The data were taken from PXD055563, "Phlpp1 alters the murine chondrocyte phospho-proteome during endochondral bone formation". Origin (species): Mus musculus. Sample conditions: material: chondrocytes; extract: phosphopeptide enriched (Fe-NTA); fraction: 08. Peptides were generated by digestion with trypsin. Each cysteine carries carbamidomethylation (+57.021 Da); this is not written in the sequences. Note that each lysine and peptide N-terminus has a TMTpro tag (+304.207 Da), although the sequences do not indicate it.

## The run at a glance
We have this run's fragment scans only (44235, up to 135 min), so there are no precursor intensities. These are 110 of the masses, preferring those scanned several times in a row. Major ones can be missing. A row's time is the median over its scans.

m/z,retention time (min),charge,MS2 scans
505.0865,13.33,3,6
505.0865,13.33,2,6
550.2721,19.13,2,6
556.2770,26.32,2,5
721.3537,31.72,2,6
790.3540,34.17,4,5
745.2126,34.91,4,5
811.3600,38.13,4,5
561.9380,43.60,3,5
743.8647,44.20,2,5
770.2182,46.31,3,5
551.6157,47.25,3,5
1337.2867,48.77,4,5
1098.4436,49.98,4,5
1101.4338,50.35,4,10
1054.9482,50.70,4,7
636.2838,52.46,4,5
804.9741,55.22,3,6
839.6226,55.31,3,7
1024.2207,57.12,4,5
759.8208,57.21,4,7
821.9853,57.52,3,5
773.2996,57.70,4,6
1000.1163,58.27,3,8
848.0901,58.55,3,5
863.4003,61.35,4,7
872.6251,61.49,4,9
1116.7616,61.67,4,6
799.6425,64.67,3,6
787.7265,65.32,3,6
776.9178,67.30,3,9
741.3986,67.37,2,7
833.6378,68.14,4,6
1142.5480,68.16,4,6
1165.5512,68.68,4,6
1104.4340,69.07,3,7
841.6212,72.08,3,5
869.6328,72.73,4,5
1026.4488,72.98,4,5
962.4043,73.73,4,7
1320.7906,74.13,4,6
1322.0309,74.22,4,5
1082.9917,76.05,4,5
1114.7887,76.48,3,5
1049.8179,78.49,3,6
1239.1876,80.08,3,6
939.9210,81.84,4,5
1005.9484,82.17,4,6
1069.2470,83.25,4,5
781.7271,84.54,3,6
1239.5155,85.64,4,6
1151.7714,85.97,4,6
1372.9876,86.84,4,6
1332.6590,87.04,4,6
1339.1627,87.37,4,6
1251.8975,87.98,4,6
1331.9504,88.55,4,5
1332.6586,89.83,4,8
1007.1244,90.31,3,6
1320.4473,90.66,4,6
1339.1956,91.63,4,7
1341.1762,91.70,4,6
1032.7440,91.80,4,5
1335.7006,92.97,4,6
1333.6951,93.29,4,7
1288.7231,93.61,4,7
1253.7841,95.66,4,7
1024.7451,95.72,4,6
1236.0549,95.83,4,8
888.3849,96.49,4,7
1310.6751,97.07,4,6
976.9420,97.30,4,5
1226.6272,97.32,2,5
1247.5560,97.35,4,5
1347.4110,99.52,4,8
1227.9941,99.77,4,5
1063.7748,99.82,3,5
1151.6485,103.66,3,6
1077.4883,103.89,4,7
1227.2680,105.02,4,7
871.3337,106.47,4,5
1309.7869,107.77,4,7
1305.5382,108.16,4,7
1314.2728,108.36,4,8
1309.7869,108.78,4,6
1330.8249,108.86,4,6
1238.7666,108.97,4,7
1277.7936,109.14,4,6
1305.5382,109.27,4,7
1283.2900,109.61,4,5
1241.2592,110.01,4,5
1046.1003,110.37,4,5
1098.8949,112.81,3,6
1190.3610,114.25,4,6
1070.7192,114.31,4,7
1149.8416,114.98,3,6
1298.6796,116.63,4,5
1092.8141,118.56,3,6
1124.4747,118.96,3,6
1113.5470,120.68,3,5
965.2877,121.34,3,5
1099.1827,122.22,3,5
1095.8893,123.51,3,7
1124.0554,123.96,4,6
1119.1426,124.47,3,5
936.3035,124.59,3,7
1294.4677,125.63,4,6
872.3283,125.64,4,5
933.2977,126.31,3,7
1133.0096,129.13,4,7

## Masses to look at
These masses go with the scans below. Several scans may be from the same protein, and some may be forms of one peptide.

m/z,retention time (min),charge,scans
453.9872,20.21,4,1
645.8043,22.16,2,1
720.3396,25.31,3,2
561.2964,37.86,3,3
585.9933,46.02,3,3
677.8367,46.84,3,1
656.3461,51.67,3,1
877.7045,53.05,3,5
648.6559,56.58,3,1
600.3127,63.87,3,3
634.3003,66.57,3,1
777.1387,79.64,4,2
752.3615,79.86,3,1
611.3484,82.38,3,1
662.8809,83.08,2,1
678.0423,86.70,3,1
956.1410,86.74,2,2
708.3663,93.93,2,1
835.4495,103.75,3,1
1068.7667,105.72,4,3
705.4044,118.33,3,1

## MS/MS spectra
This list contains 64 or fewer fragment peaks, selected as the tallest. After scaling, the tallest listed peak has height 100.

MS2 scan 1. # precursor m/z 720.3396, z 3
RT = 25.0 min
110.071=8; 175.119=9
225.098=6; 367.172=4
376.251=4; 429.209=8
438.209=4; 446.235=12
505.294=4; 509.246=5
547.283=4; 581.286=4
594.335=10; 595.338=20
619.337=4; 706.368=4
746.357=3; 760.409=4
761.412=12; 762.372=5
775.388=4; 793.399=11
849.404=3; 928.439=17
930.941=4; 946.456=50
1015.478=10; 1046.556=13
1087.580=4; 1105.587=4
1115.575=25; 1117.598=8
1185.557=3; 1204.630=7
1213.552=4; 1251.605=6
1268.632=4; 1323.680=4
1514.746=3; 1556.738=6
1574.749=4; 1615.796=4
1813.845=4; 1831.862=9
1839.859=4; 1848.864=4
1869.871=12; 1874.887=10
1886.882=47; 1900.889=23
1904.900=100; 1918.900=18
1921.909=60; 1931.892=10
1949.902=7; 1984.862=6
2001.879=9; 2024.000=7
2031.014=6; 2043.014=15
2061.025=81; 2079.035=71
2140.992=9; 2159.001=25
Match: AENSSPRS(ph)PSSQTPSSR (high)
What each peak is:
| m/z | ion |
|---|---|
| 946.456 | y_9+ |
| 2159.001 | precursor+ |
| 1115.575 | b_8-H3PO4+ |
| 928.439 | y_9-H2O+ |
| 1046.556 | b_7+ |
| 446.235 | y_4+ |
| 793.399 | b_5+ |
| 1015.478 | y_10-H3PO4+ |
| 175.119 | y_1+ |
| 429.209 | y_4-NH3+ |
| 1556.738 | y_15-H3PO4+ |
| 762.372 | y_7+ |
| 547.283 | y_5+ |
| 505.294 | b_2+ |
| 619.337 | b_3+ |
| 1615.796 | b_13-H3PO4+ |
| 775.388 | b_5-H2O+ |
| 1268.632 | y_12-H3PO4+ |
| 706.368 | b_4+ |
| 376.251 | b_1+ |
| 1213.552 | b_8+ |
| 1185.557 | a_8+ |
| 849.404 | y_8+ |
| 1514.746 | b_12-H3PO4+ |

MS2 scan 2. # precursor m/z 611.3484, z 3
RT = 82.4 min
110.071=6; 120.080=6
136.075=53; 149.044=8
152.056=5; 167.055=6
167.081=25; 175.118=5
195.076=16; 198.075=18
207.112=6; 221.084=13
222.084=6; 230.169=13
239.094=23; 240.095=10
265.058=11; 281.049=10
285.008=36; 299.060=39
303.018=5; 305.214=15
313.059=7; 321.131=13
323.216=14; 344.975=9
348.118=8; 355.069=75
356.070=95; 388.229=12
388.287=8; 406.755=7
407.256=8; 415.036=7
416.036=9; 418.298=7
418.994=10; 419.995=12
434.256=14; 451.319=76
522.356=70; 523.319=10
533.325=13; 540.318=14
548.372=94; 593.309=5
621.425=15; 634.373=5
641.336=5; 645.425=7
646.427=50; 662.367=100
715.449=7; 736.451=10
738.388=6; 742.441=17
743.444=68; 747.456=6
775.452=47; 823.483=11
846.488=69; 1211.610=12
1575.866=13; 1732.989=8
Match: EVEIAYSDVAK (high)
What each peak is:
| m/z | ion |
|---|---|
| 662.367 | b_3+ |
| 451.319 | y_1+ |
| 522.356 | y_2+ |
| 846.488 | b_5+ |
| 136.075 | immonium Y |
| 775.452 | b_4+ |
| 621.425 | y_3+ |
| 305.214 | tag ion |
| 434.256 | b_1+ |
| 533.325 | b_2+ |
| 1211.610 | b_8+ |
| 823.483 | y_5+ |
| 736.451 | y_4+ |
| 747.456 | a_4+ |
| 634.373 | a_3+ |

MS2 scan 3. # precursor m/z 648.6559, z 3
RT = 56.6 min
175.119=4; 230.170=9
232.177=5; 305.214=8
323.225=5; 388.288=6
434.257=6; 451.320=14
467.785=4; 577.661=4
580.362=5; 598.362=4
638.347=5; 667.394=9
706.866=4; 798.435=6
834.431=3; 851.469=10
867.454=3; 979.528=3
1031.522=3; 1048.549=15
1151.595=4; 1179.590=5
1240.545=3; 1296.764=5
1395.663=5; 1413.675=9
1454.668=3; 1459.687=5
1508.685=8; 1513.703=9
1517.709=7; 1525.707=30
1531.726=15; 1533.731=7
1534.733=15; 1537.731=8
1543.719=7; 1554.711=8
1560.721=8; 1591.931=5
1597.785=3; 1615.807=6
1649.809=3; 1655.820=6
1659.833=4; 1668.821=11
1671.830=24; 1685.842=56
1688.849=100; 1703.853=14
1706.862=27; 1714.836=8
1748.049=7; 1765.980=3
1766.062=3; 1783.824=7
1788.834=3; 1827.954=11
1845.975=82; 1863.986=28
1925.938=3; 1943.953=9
Match: EGFGRQS(ph)MSEK (fairly high)
What each peak is:
| m/z | ion |
|---|---|
| 1048.549 | b_7-H3PO4+ |
| 451.320 | y_1+ |
| 851.469 | b_5+ |
| 1943.953 | precursor+ |
| 667.394 | y_3+ |
| 305.214 | tag ion |
| 434.257 | b_1+ |
| 798.435 | y_4+ |
| 1395.663 | b_10-H3PO4+ |
| 580.362 | y_2+ |
| 638.347 | b_3+ |
| 1179.590 | b_8-H3PO4+ |
| 706.866 | y_10-H3PO4++ |
| 979.528 | b_6+ |
| 867.454 | y_5-H3PO4+ |

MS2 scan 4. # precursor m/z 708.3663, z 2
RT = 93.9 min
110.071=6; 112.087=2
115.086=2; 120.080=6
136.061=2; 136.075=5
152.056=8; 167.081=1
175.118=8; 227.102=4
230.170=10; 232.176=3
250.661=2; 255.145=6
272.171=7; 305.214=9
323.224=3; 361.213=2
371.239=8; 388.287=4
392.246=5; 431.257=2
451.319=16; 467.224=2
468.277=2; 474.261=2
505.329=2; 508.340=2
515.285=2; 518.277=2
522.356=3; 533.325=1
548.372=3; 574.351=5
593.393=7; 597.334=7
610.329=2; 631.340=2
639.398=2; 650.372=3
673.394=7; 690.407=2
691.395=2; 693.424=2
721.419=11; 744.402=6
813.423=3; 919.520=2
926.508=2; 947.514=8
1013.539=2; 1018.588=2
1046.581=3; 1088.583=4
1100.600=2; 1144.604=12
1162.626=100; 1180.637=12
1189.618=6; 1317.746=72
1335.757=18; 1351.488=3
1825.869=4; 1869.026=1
Match: SIS(ph)FPEVPR (high)
What each peak is:
| m/z | ion |
|---|---|
| 721.419 | b_4-H3PO4+ |
| 305.214 | tag ion |
| 175.118 | y_1+ |
| 947.514 | b_6-H3PO4+ |
| 371.239 | y_3+ |
| 272.171 | y_2+ |
| 597.334 | y_5+ |
| 744.402 | y_6+ |
| 255.145 | y_2-NH3+ |
| 120.080 | immonium F |
| 574.351 | b_3-H3PO4+ |
| 392.246 | b_1+ |
| 1046.581 | b_7-H3PO4+ |
| 813.423 | y_7-H3PO4+ |
| 926.508 | y_8-H3PO4+ |
| 505.329 | b_2+ |
| 112.087 | immonium R-NH3 |

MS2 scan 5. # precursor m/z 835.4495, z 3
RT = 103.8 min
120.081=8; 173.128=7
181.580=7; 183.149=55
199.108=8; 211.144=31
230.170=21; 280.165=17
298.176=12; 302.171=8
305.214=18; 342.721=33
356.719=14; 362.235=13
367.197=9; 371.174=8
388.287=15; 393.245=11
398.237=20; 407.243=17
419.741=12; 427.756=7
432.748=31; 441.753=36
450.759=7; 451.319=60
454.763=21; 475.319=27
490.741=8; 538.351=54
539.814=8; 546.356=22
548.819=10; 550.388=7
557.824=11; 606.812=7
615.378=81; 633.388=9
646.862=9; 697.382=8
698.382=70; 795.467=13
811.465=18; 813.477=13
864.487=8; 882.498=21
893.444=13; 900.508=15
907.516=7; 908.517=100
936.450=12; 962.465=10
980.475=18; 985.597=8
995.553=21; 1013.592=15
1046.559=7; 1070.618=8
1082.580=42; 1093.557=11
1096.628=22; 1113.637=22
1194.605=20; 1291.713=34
Match: GLAS(ph)PTSITPISSPLCSK (high)
What each peak is:
| m/z | ion |
|---|---|
| 908.517 | y_5+ |
| 615.378 | b_4-H3PO4+ |
| 698.382 | y_3+ |
| 451.319 | y_1+ |
| 183.149 | int PI-CO |
| 538.351 | y_2+ |
| 1082.580 | y_7+ |
| 211.144 | int PI |
| 475.319 | b_2+ |
| 546.356 | b_3+ |
| 995.553 | y_6+ |
| 454.763 | y_5++ |
| 1194.605 | b_9-H2O+ |
| 980.475 | b_7-H2O+ |
| 305.214 | tag ion |
| 811.465 | y_4+ |
| 280.165 | int PIS-H2O |
| 1013.592 | b_8-H3PO4+ |
| 900.508 | b_7-H3PO4+ |
| 893.444 | b_6-H2O+ |
| 362.235 | b_1+ |
| 813.477 | b_6-H3PO4+ |
| 298.176 | int PIS |
| 1093.557 | b_8-H2O+ |
| 646.862 | y_9++ |
| 302.171 | int TSI |
| 697.382 | y_10++ |
| 199.108 | int PT |
| 371.174 | int PLC |

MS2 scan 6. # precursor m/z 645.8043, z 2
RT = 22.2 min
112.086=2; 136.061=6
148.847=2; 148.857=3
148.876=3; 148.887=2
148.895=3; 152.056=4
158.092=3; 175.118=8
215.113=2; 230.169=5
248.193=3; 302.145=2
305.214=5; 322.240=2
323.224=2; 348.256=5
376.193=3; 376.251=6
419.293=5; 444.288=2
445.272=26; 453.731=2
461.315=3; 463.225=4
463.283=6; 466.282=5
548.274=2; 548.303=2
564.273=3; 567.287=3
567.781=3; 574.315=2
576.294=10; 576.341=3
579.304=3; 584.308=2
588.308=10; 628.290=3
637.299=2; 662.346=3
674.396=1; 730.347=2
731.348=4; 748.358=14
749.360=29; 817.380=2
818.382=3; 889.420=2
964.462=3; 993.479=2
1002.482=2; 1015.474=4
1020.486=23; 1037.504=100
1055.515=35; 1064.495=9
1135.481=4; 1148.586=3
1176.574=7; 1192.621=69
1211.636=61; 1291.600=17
Match: AS(ph)PSTSGSGR (fairly high)
What each peak is:
| m/z | ion |
|---|---|
| 445.272 | b_2-H3PO4+ |
| 748.358 | y_8+ |
| 175.118 | y_1+ |
| 376.251 | b_1+ |
| 348.256 | a_1+ |
| 305.214 | tag ion |
| 463.225 | y_5+ |
| 564.273 | y_6+ |
| 158.092 | y_1-NH3+ |
| 376.193 | y_4+ |
| 112.086 | immonium R-NH3 |
| 730.347 | y_8-H2O+ |
| 215.113 | y_2-NH3+ |
| 302.145 | y_3-NH3+ |
| 817.380 | y_9-H3PO4+ |

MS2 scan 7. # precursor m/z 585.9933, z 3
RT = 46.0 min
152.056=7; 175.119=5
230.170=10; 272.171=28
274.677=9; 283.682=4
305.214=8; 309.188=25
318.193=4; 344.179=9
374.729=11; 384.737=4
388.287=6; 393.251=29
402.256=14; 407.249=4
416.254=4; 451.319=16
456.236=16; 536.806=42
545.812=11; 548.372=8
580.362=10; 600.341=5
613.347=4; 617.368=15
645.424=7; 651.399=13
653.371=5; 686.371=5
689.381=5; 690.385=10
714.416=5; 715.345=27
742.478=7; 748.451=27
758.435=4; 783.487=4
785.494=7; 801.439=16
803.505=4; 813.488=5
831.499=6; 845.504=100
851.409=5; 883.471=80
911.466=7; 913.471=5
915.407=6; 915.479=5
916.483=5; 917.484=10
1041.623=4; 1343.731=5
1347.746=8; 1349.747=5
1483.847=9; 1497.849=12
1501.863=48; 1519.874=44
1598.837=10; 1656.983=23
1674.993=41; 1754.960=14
Match: SRS(ph)PVPPAEK (fairly high)
What each peak is:
| m/z | ion |
|---|---|
| 845.504 | y_5+ |
| 883.471 | a_5+ |
| 715.345 | b_3+ |
| 748.451 | y_4+ |
| 309.188 | b_3-H3PO4++ |
| 456.236 | b_5++ |
| 451.319 | y_1+ |
| 617.368 | b_3-H3PO4+ |
| 651.399 | y_3+ |
| 374.729 | y_4++ |
| 580.362 | y_2+ |
| 274.677 | b_2++ |
| 305.214 | tag ion |
| 911.466 | b_5+ |
| 714.416 | b_4-H3PO4+ |
| 813.488 | b_5-H3PO4+ |
| 407.249 | b_5-H3PO4++ |
| 1041.623 | y_7+ |

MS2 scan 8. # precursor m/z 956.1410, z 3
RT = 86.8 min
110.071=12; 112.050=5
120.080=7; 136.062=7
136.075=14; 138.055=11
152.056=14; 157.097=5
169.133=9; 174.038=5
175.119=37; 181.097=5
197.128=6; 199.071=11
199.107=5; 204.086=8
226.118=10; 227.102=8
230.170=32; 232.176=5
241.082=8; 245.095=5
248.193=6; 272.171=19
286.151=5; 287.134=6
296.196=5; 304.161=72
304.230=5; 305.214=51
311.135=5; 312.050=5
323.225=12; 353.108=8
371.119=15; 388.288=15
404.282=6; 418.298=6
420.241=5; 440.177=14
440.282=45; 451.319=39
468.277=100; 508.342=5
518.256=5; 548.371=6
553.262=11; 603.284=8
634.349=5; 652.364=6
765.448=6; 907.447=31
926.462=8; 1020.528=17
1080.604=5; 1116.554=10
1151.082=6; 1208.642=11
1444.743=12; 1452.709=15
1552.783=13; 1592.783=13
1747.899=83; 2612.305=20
Match: YPSGS(ph)EIPVVEDEEKVDER via the M+1 peak (fairly high); else YPS(ph)GSEIPVVEDEEKVDER via the M+1 peak (very low)
Same sequence; the site is what is uncertain.
What each peak is under the best match:
| m/z | ion |
|---|---|
| 468.277 | b_1+ |
| 1747.899 | y_12+ |
| 304.161 | y_2+ |
| 305.214 | tag ion |
| 440.282 | a_1+ |
| 175.119 | y_1+ |
| 907.447 | b_6-H3PO4+ |
| 1020.528 | b_7-H3PO4+ |
| 1452.709 | y_9+ |
| 136.075 | immonium Y |
| 1208.642 | y_7+ |
| 169.133 | int PV-CO |
| 197.128 | int PV |
| 652.364 | b_3+ |
| 287.134 | y_2-NH3+ |
| 296.196 | int PVV |
| 286.151 | y_2-H2O+ |
| 634.349 | b_3-H2O+ |
| 518.256 | y_4+ |

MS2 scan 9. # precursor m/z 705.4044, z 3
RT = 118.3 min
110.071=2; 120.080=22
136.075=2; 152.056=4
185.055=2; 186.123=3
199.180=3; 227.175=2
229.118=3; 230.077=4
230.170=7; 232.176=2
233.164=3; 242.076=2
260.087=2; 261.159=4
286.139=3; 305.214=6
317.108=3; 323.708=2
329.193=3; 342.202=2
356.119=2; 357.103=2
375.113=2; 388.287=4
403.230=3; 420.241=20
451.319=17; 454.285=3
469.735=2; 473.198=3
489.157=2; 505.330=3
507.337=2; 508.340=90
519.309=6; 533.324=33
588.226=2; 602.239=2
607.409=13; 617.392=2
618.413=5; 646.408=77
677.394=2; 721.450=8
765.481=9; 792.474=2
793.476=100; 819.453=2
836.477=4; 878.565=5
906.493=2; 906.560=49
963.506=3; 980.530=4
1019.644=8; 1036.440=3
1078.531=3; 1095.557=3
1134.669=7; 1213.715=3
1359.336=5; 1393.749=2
Match: DIIFLLDGSDNVGK (high)
What each peak is:
| m/z | ion |
|---|---|
| 793.476 | b_4+ |
| 508.340 | y_2+ |
| 646.408 | b_3+ |
| 906.560 | b_5+ |
| 533.324 | b_2+ |
| 120.080 | immonium F |
| 420.241 | b_1+ |
| 451.319 | y_1+ |
| 607.409 | y_3+ |
| 765.481 | a_4+ |
| 1019.644 | b_6+ |
| 721.450 | y_4+ |
| 1134.669 | b_7+ |
| 305.214 | tag ion |
| 618.413 | a_3+ |
| 878.565 | a_5+ |
| 836.477 | y_5+ |
| 980.530 | y_7+ |
| 261.159 | int IF |
| 230.077 | int DN |
| 1078.531 | y_8-NH3+ |
| 286.139 | int LDG |
| 505.330 | a_2+ |
| 1095.557 | y_8+ |
| 963.506 | y_7-NH3+ |
| 199.180 | int II-CO |
| 233.164 | int IF-CO |
| 229.118 | int LD |
| 317.108 | int SDN |
| 1393.749 | b_10+ |
| 342.202 | int LLD |
| 242.076 | int DGS-H2O |
| 819.453 | y_5-NH3+ |
| 375.113 | int DGSD |
| 227.175 | int II |
| 260.087 | int DGS |

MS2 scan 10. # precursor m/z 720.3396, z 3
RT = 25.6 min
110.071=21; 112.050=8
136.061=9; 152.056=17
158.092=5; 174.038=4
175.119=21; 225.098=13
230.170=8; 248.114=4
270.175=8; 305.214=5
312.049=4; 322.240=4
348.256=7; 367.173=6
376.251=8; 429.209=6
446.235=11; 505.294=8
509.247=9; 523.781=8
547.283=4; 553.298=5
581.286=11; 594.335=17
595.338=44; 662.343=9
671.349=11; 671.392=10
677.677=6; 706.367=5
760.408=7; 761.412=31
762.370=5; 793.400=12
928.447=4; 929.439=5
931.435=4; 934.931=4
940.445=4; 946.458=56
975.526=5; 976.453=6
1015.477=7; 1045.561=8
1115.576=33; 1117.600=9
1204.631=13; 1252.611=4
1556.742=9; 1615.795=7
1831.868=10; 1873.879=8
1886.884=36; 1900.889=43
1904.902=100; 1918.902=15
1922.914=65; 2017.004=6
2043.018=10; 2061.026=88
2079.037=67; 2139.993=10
The same precursor as scan 1. Shared peaks include scan 1's b_2+, b_4+, b_5+, y_1+, y_4+, y_5+, y_7+ and y_9+.
Match: AENSSPRS(ph)PSSQTPSSR (high)
What each peak is:
| m/z | ion |
|---|---|
| 946.458 | y_9+ |
| 1115.576 | b_8-H3PO4+ |
| 175.119 | y_1+ |
| 793.400 | b_5+ |
| 446.235 | y_4+ |
| 1556.742 | y_15-H3PO4+ |
| 376.251 | b_1+ |
| 523.781 | b_7++ |
| 505.294 | b_2+ |
| 1615.795 | b_13-H3PO4+ |
| 1015.477 | y_10-H3PO4+ |
| 348.256 | a_1+ |
| 429.209 | y_4-NH3+ |
| 762.370 | y_7+ |
| 929.439 | y_9-NH3+ |
| 305.214 | tag ion |
| 706.367 | b_4+ |
| 158.092 | y_1-NH3+ |
| 547.283 | y_5+ |
| 928.447 | y_9-H2O+ |

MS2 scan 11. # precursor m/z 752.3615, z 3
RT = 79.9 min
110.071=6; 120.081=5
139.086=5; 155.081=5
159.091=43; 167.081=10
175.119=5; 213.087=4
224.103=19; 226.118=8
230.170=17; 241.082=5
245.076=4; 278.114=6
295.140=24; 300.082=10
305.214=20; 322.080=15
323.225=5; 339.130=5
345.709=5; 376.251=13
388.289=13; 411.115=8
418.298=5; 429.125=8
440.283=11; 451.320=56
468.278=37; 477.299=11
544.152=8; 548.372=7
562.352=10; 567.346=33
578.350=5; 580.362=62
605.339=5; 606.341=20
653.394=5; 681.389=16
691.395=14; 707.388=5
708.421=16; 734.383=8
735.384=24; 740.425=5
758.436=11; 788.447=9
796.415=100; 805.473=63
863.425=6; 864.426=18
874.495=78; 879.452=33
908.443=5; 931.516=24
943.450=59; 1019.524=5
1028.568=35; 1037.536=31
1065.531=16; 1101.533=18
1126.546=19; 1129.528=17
Match: YVNDM(ox)WPGS(ph)PQEK (high)
What each peak is:
| m/z | ion |
|---|---|
| 796.415 | b_4+ |
| 874.495 | y_5-H3PO4+ |
| 805.473 | y_4+ |
| 580.362 | y_2+ |
| 943.450 | b_5+ |
| 451.320 | y_1+ |
| 159.091 | immonium W |
| 468.278 | b_1+ |
| 1028.568 | y_7-H3PO4+ |
| 879.452 | b_5-CH4SO+ |
| 567.346 | b_2+ |
| 931.516 | y_6-H3PO4+ |
| 305.214 | tag ion |
| 1126.546 | y_7+ |
| 1101.533 | a_6+ |
| 1129.528 | b_6+ |
| 708.421 | y_3+ |
| 1065.531 | b_6-CH4SO+ |
| 681.389 | b_3+ |
| 322.080 | int PGS(ph) |
| 691.395 | y_3-NH3+ |
| 440.283 | a_1+ |
| 562.352 | y_2-H2O+ |
| 788.447 | y_4-NH3+ |
| 226.118 | int PQ |
| 155.081 | int PG |
| 345.709 | y_3-H2O++ |
| 653.394 | a_3+ |

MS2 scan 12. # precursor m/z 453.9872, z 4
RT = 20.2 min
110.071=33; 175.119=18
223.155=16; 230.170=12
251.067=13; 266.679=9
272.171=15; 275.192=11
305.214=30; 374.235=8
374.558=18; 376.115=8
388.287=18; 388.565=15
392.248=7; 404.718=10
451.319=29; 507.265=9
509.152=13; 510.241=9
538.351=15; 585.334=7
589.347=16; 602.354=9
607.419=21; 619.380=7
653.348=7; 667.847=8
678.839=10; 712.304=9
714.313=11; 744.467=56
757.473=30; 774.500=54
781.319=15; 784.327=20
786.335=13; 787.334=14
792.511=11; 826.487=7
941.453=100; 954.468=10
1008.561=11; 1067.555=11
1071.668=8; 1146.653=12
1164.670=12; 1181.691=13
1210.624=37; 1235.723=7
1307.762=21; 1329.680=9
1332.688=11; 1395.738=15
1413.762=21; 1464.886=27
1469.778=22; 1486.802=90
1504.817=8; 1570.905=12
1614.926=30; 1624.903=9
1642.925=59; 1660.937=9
Match: unknown

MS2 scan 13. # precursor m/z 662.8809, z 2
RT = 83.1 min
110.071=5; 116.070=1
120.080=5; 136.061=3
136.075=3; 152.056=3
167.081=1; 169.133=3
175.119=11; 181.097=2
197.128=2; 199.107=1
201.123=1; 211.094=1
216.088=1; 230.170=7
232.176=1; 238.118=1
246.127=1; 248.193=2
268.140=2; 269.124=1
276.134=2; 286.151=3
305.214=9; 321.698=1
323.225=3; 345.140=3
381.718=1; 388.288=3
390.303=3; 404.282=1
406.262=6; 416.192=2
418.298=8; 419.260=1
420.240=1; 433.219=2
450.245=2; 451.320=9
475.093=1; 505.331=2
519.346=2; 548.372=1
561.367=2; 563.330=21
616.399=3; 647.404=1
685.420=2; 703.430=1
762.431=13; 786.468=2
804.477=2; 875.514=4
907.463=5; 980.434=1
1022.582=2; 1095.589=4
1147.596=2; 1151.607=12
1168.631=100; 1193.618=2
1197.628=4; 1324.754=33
Match: ITQDIFQR (high)
What each peak is:
| m/z | ion |
|---|---|
| 1324.754 | precursor+ |
| 563.330 | y_4+ |
| 762.431 | b_4+ |
| 175.119 | y_1+ |
| 305.214 | tag ion |
| 418.298 | b_1+ |
| 120.080 | immonium F |
| 907.463 | y_7+ |
| 875.514 | b_5+ |
| 390.303 | a_1+ |
| 345.140 | int TQD |
| 286.151 | y_2-NH3+ |
| 450.245 | y_3+ |
| 1022.582 | b_6+ |
| 519.346 | b_2+ |
| 433.219 | y_3-NH3+ |
| 647.404 | b_3+ |

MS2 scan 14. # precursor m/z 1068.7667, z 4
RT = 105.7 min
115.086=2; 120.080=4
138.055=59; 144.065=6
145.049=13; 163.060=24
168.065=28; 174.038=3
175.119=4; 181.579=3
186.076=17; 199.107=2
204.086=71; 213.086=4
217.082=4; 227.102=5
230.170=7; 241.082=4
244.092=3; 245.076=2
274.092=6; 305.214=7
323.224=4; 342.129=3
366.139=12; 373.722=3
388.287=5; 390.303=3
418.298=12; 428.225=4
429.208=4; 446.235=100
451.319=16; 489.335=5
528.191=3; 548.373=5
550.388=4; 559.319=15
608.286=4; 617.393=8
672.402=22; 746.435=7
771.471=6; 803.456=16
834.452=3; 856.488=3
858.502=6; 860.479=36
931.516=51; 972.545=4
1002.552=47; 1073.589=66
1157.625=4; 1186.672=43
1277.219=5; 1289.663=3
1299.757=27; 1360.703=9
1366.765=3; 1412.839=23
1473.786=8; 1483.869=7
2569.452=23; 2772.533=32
Match: IAQEGGAAALLIANNSVLIPSSR carrying about 1703 Da of N-glycan of unsettled composition (fairly high)
What each peak is:
| m/z | ion |
|---|---|
| 446.235 | y_4+ |
| 204.086 | HexNAc |
| 1073.589 | b_9+ |
| 138.055 | HexNAc fragment |
| 931.516 | b_7+ |
| 1002.552 | b_8+ |
| 1186.672 | b_10+ |
| 860.479 | b_6+ |
| 2772.533 | Y1+ |
| 168.065 | HexNAc-2H2O |
| 1299.757 | b_11+ |
| 1412.839 | b_12+ |
| 2569.452 | Y0+ |
| 672.402 | y_6+ |
| 186.076 | HexNAc-H2O |
| 803.456 | b_5+ |
| 559.319 | y_5+ |
| 366.139 | HexHexNAc |
| 418.298 | b_1+ |
| 617.393 | b_3+ |
| 1483.869 | b_13+ |
| 305.214 | tag ion |
| 746.435 | b_4+ |
| 144.065 | HexNAc fragment |
| 858.502 | y_8+ |
| 771.471 | y_7+ |
| 489.335 | b_2+ |
| 175.119 | y_1+ |
| 429.208 | y_4-NH3+ |
| 428.225 | y_4-H2O+ |
| 972.545 | y_9+ |
| 1157.625 | y_11+ |
| 244.092 | int EGG |
| 390.303 | a_1+ |
| 1366.765 | y_13-NH3+ |
| 528.191 | Hex2HexNAc |

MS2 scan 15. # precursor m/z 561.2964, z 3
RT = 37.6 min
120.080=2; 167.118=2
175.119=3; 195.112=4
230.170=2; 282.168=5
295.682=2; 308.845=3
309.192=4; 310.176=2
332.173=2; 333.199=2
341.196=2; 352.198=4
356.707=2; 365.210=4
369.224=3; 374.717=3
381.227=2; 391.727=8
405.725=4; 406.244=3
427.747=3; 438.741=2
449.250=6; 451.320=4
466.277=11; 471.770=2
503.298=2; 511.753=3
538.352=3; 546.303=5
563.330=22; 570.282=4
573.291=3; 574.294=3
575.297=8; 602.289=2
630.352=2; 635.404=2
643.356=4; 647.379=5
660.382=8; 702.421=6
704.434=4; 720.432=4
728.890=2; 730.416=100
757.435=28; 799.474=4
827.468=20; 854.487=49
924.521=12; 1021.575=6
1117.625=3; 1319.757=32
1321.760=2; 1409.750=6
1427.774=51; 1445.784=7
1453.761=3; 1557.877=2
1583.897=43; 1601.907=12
Match: REGT(ph)PPPPPPPR (high)
What each peak is:
| m/z | ion |
|---|---|
| 730.416 | b_4-H3PO4+ |
| 854.487 | y_8+ |
| 757.435 | y_7+ |
| 563.330 | y_5+ |
| 827.468 | b_5-H3PO4+ |
| 924.521 | b_6-H3PO4+ |
| 466.277 | y_4+ |
| 660.382 | y_6+ |
| 1021.575 | b_7-H3PO4+ |
| 449.250 | y_4-NH3+ |
| 647.379 | b_3+ |
| 282.168 | y_5++ |
| 546.303 | y_5-NH3+ |
| 352.198 | y_3-NH3+ |
| 643.356 | y_6-NH3+ |
| 195.112 | int PP |
| 511.753 | b_6++ |
| 175.119 | y_1+ |
| 427.747 | y_8++ |
| 369.224 | y_3+ |
| 295.682 | b_2++ |
| 167.118 | int PP-CO |
| 630.352 | b_3-NH3+ |

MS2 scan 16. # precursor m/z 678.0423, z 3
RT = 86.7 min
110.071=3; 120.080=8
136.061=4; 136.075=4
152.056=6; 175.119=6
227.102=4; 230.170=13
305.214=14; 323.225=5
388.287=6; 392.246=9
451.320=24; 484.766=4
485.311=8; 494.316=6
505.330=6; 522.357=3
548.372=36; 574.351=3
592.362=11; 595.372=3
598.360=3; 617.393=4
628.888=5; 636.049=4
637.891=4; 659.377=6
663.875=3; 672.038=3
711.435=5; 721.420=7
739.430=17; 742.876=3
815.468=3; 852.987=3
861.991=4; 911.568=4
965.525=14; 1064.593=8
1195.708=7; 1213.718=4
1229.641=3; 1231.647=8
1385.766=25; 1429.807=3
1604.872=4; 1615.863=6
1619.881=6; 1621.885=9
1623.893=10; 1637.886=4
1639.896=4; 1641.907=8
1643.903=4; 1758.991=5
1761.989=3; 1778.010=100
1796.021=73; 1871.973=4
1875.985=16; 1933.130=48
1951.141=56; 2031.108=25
Match: SISFPEVPRS(ph)PK (high)
What each peak is:
| m/z | ion |
|---|---|
| 548.372 | y_2+ |
| 451.320 | y_1+ |
| 739.430 | b_4+ |
| 305.214 | tag ion |
| 965.525 | b_6+ |
| 592.362 | b_3+ |
| 392.246 | b_1+ |
| 485.311 | y_6-H3PO4++ |
| 120.080 | immonium F |
| 1064.593 | b_7+ |
| 1195.708 | y_8-H3PO4+ |
| 721.420 | b_4-H2O+ |
| 505.330 | b_2+ |
| 659.377 | b_9++ |
| 711.435 | a_4+ |
| 484.766 | y_5++ |
| 617.393 | y_3-H3PO4+ |
| 742.876 | b_10++ |
| 672.038 | precursor-H2O+++ |
| 1429.807 | y_10-H3PO4+ |
| 574.351 | b_3-H2O+ |
| 598.360 | y_8-H3PO4++ |

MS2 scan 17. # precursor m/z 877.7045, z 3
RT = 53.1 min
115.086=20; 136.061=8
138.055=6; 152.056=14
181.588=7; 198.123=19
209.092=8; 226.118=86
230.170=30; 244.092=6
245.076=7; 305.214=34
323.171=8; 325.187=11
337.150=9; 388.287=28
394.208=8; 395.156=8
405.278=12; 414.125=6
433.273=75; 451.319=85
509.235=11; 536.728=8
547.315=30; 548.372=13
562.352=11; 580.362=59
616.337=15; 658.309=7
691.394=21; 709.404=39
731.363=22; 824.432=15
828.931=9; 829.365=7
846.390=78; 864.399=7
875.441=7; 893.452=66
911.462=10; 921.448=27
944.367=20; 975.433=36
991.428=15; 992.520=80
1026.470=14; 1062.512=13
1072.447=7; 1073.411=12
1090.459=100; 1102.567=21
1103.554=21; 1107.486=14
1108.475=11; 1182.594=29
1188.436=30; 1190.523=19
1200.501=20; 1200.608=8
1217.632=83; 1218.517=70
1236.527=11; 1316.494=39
Match: QNS(ph)DDEDQPQVS(ph)DEEK (high)
What each peak is:
| m/z | ion |
|---|---|
| 1090.459 | b_7-H3PO4+ |
| 226.118 | int QP |
| 451.319 | y_1+ |
| 1217.632 | y_8-H3PO4+ |
| 992.520 | y_6-H3PO4+ |
| 846.390 | b_5-H3PO4+ |
| 433.273 | b_1+ |
| 1218.517 | b_8-H3PO4+ |
| 893.452 | y_5-H3PO4+ |
| 580.362 | y_2+ |
| 1316.494 | b_8+ |
| 709.404 | y_3+ |
| 975.433 | b_6-H3PO4+ |
| 305.214 | tag ion |
| 1188.436 | b_7+ |
| 547.315 | b_2+ |
| 731.363 | b_4-H3PO4+ |
| 691.394 | y_3-H2O+ |
| 944.367 | b_5+ |
| 198.123 | int QP-CO |
| 991.428 | y_5+ |
| 616.337 | b_3-H3PO4+ |
| 824.432 | y_4+ |
| 1073.411 | b_6+ |
| 405.278 | a_1+ |
| 562.352 | y_2-H2O+ |
| 325.187 | int PQV |
| 658.309 | y_8++ |
| 245.076 | int DE |
| 244.092 | int DQ |

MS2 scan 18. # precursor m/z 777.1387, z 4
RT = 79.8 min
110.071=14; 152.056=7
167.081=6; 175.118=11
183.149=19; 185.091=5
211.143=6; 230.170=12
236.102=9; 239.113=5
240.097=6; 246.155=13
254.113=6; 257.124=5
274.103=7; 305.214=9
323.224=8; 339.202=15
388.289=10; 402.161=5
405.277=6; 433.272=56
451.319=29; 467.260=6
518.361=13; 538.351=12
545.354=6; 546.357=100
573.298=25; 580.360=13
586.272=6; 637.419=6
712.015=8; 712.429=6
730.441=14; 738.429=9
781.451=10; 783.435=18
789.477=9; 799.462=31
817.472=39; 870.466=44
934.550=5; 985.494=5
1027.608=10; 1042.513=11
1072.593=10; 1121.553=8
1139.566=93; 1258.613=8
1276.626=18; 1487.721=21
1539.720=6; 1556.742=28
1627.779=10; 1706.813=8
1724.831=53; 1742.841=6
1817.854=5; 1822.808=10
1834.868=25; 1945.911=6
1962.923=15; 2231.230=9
Match: QIPSSPLQQPAS(ph)PNHPGDSPLPTEAR (high)
What each peak is:
| m/z | ion |
|---|---|
| 546.357 | b_2+ |
| 1139.566 | y_11+ |
| 433.272 | b_1+ |
| 1724.831 | y_17-H3PO4+ |
| 870.466 | y_8+ |
| 817.472 | b_5+ |
| 799.462 | b_5-H2O+ |
| 1556.742 | y_15-H3PO4+ |
| 573.298 | y_5+ |
| 1487.721 | y_14+ |
| 183.149 | int IP-CO |
| 783.435 | y_7+ |
| 1276.626 | y_12+ |
| 339.202 | int PLQ |
| 730.441 | b_4+ |
| 110.071 | immonium H |
| 246.155 | y_2+ |
| 518.361 | a_2+ |
| 1042.513 | y_10+ |
| 175.118 | y_1+ |
| 1822.808 | y_17+ |
| 1027.608 | b_7+ |
| 1627.779 | y_16-H3PO4+ |
| 305.214 | tag ion |
| 789.477 | a_5+ |
| 1121.553 | y_11-H2O+ |
| 1258.613 | y_12-H2O+ |
| 167.081 | int PS-H2O |
| 467.260 | int PLQQ |
| 405.277 | a_1+ |
| 712.429 | b_4-H2O+ |
| 211.143 | int IP |
| 985.494 | y_9+ |
| 185.091 | int PS |
| 257.124 | int QQ |

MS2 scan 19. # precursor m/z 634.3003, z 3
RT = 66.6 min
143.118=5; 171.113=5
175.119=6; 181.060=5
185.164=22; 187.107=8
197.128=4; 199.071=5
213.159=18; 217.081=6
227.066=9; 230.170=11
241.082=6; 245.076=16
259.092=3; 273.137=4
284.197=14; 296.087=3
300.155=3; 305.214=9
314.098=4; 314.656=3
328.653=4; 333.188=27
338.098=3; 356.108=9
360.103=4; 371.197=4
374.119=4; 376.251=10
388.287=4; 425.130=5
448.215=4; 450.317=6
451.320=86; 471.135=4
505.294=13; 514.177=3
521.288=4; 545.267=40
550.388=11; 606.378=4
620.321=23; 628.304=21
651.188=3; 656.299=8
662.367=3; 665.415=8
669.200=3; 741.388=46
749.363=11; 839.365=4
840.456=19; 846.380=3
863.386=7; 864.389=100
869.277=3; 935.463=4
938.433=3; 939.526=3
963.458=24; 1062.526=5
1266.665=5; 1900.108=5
Match: AEDEDVVLT(ph)PDGTR (high)
What each peak is:
| m/z | ion |
|---|---|
| 864.389 | b_5+ |
| 741.388 | y_7-H3PO4+ |
| 545.267 | y_5+ |
| 333.188 | y_3+ |
| 963.458 | b_6+ |
| 620.321 | b_3+ |
| 185.164 | int VL-CO |
| 840.456 | y_8-H3PO4+ |
| 213.159 | int VL |
| 245.076 | int ED |
| 505.294 | b_2+ |
| 749.363 | b_4+ |
| 376.251 | b_1+ |
| 305.214 | tag ion |
| 356.108 | int EDE-H2O |
| 227.066 | int ED-H2O |
| 175.119 | y_1+ |
| 217.081 | int ED-CO |
| 1062.526 | b_7+ |
| 360.103 | int DED |
| 374.119 | int EDE |
| 839.365 | y_7+ |
| 935.463 | a_6+ |
| 371.197 | y_7-H3PO4++ |
| 448.215 | y_4+ |
| 273.137 | y_5++ |
| 846.380 | b_5-H2O+ |
| 938.433 | y_8+ |
| 939.526 | y_9-H3PO4+ |
| 314.656 | y_6-H3PO4++ |

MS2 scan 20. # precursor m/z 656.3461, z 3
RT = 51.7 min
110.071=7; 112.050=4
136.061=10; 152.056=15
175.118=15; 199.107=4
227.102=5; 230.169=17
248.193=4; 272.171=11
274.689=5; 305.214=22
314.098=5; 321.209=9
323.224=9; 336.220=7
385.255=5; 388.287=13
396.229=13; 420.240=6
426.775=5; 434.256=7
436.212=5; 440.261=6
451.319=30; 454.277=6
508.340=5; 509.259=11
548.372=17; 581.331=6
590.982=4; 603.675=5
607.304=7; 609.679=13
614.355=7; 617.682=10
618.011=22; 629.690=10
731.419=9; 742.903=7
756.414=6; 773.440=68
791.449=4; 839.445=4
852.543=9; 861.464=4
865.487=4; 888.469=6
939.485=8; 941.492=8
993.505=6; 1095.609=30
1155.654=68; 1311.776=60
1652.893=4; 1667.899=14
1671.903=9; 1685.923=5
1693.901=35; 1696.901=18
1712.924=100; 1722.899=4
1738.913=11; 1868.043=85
Match: KDEN(deam)Y(ph)RSLPR (very low)
What each peak is:
| m/z | ion |
|---|---|
| 305.214 | tag ion |
| 175.118 | y_1+ |
| 272.171 | y_2+ |
| 852.543 | b_2+ |
| 454.277 | y_4-H2O+ |
| 385.255 | y_3+ |
| 436.212 | y_6++ |
| 426.775 | b_2++ |

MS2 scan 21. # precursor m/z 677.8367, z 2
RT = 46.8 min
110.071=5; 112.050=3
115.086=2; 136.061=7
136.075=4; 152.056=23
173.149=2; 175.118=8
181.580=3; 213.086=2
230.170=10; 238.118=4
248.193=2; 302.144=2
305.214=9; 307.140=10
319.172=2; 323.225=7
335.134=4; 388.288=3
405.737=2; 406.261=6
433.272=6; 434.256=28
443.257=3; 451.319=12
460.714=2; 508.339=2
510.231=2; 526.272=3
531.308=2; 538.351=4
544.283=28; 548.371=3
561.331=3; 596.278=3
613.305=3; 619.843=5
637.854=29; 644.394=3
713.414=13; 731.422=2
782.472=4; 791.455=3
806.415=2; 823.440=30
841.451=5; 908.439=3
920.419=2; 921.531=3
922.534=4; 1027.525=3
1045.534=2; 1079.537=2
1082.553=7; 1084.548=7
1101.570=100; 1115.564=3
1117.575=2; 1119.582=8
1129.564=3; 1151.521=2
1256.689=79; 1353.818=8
Match: EPLS(ph)PQGSR (fairly high)
What each peak is:
| m/z | ion |
|---|---|
| 823.440 | y_8-H3PO4+ |
| 434.256 | b_1+ |
| 544.283 | y_5+ |
| 713.414 | b_4-H3PO4+ |
| 305.214 | tag ion |
| 175.118 | y_1+ |
| 406.261 | a_1+ |
| 908.439 | b_5+ |
| 526.272 | y_5-H2O+ |
| 644.394 | b_3+ |
| 613.305 | y_6-H3PO4+ |
| 319.172 | y_3+ |
| 302.144 | y_3-NH3+ |
| 531.308 | b_2+ |

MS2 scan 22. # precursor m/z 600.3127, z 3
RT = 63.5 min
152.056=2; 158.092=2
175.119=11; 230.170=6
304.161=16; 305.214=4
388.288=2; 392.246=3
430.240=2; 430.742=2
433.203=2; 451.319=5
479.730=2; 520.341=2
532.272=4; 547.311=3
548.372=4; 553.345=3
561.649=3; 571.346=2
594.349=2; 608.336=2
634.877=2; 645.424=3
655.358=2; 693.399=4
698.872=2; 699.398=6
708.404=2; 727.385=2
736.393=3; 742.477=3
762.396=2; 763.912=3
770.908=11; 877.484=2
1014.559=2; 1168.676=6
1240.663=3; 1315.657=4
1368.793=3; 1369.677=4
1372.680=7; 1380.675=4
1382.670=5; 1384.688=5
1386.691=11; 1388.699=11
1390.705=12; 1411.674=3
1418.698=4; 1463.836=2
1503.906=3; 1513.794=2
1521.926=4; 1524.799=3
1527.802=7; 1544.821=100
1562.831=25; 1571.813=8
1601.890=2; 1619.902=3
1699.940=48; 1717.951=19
Match: SFS(ph)KEVEER (fairly high)
What each peak is:
| m/z | ion |
|---|---|
| 304.161 | y_2+ |
| 175.119 | y_1+ |
| 699.398 | b_7-H3PO4++ |
| 532.272 | y_4+ |
| 305.214 | tag ion |
| 763.912 | b_8-H3PO4++ |
| 547.311 | y_6++ |
| 392.246 | b_1+ |
| 634.877 | b_6-H3PO4++ |
| 433.203 | y_3+ |
| 158.092 | y_1-NH3+ |
| 608.336 | b_3-H3PO4+ |
| 655.358 | y_8-H3PO4++ |

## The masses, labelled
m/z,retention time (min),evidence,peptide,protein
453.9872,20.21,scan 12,not assigned,-
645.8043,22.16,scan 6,AS(ph)PSTSGSGR,Rsrp1
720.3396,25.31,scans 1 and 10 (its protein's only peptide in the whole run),AENSSPRS(ph)PSSQTPSSR,Dtl (rests on one peptide)
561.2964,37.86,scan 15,REGT(ph)PPPPPPPR,Ncor2
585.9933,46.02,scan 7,SRS(ph)PVPPAEK,Ncor2
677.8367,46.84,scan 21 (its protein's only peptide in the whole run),EPLS(ph)PQGSR,Tnk2 (rests on one peptide)
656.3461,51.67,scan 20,KDEN(deam)Y(ph)RSLPR (only a guess),"Pard3, if the peptide is right"
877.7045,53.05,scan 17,QNS(ph)DDEDQPQVS(ph)DEEK,Leo1
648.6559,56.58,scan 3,EGFGRQS(ph)MSEK,Pard3
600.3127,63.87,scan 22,SFS(ph)KEVEER,Eif4g1
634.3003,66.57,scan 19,AEDEDVVLT(ph)PDGTR,Pard3
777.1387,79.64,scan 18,QIPSSPLQQPAS(ph)PNHPGDSPLPTEAR,Svil
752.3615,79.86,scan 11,YVNDM(ox)WPGS(ph)PQEK,Rsrp1
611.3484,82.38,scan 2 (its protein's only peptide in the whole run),EVEIAYSDVAK,Clic4 (rests on one peptide)
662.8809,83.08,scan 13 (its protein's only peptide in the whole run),ITQDIFQR,Mars1 (rests on one peptide)
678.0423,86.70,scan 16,SISFPEVPRS(ph)PK,Svil
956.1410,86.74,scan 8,YPSGS(ph)EIPVVEDEEKVDER via the M+1 peak (site uncertain),Svil
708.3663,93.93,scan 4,SIS(ph)FPEVPR,Svil
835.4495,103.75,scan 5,GLAS(ph)PTSITPISSPLCSK,Svil
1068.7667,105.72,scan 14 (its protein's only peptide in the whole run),IAQEGGAAALLIANNSVLIPSSR carrying about 1703 Da of N-glycan of unsettled composition,Sppl2a (rests on one peptide)
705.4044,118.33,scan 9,DIIFLLDGSDNVGK,Col6a3

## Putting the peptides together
- Scans 3 and 19: 2 peptides of Partitioning defective 3 homolog (Pard3, Q99NH2). These scans cover residues 571-584 and 818-828 of its 1333 residues. Scan 20 may belong here too.
- Scans 4, 5, 8, 16 and 18: 5 peptides of Supervillin (Svil, Q8K4L3). These scans cover residues 218-255, 630-648 and 1178-1195 of its 2170 residues.
- Scans 6 and 11: 2 peptides of Arginine/serine-rich protein 1 (Rsrp1, Q3UC65). These scans cover residues 9-31 of its 298 residues.
- Scans 7 and 15: 2 peptides of Nuclear receptor corepressor 2 (Ncor2, Q9WU42). These scans cover residues 1021-1030 and 1347-1358 of its 2472 residues.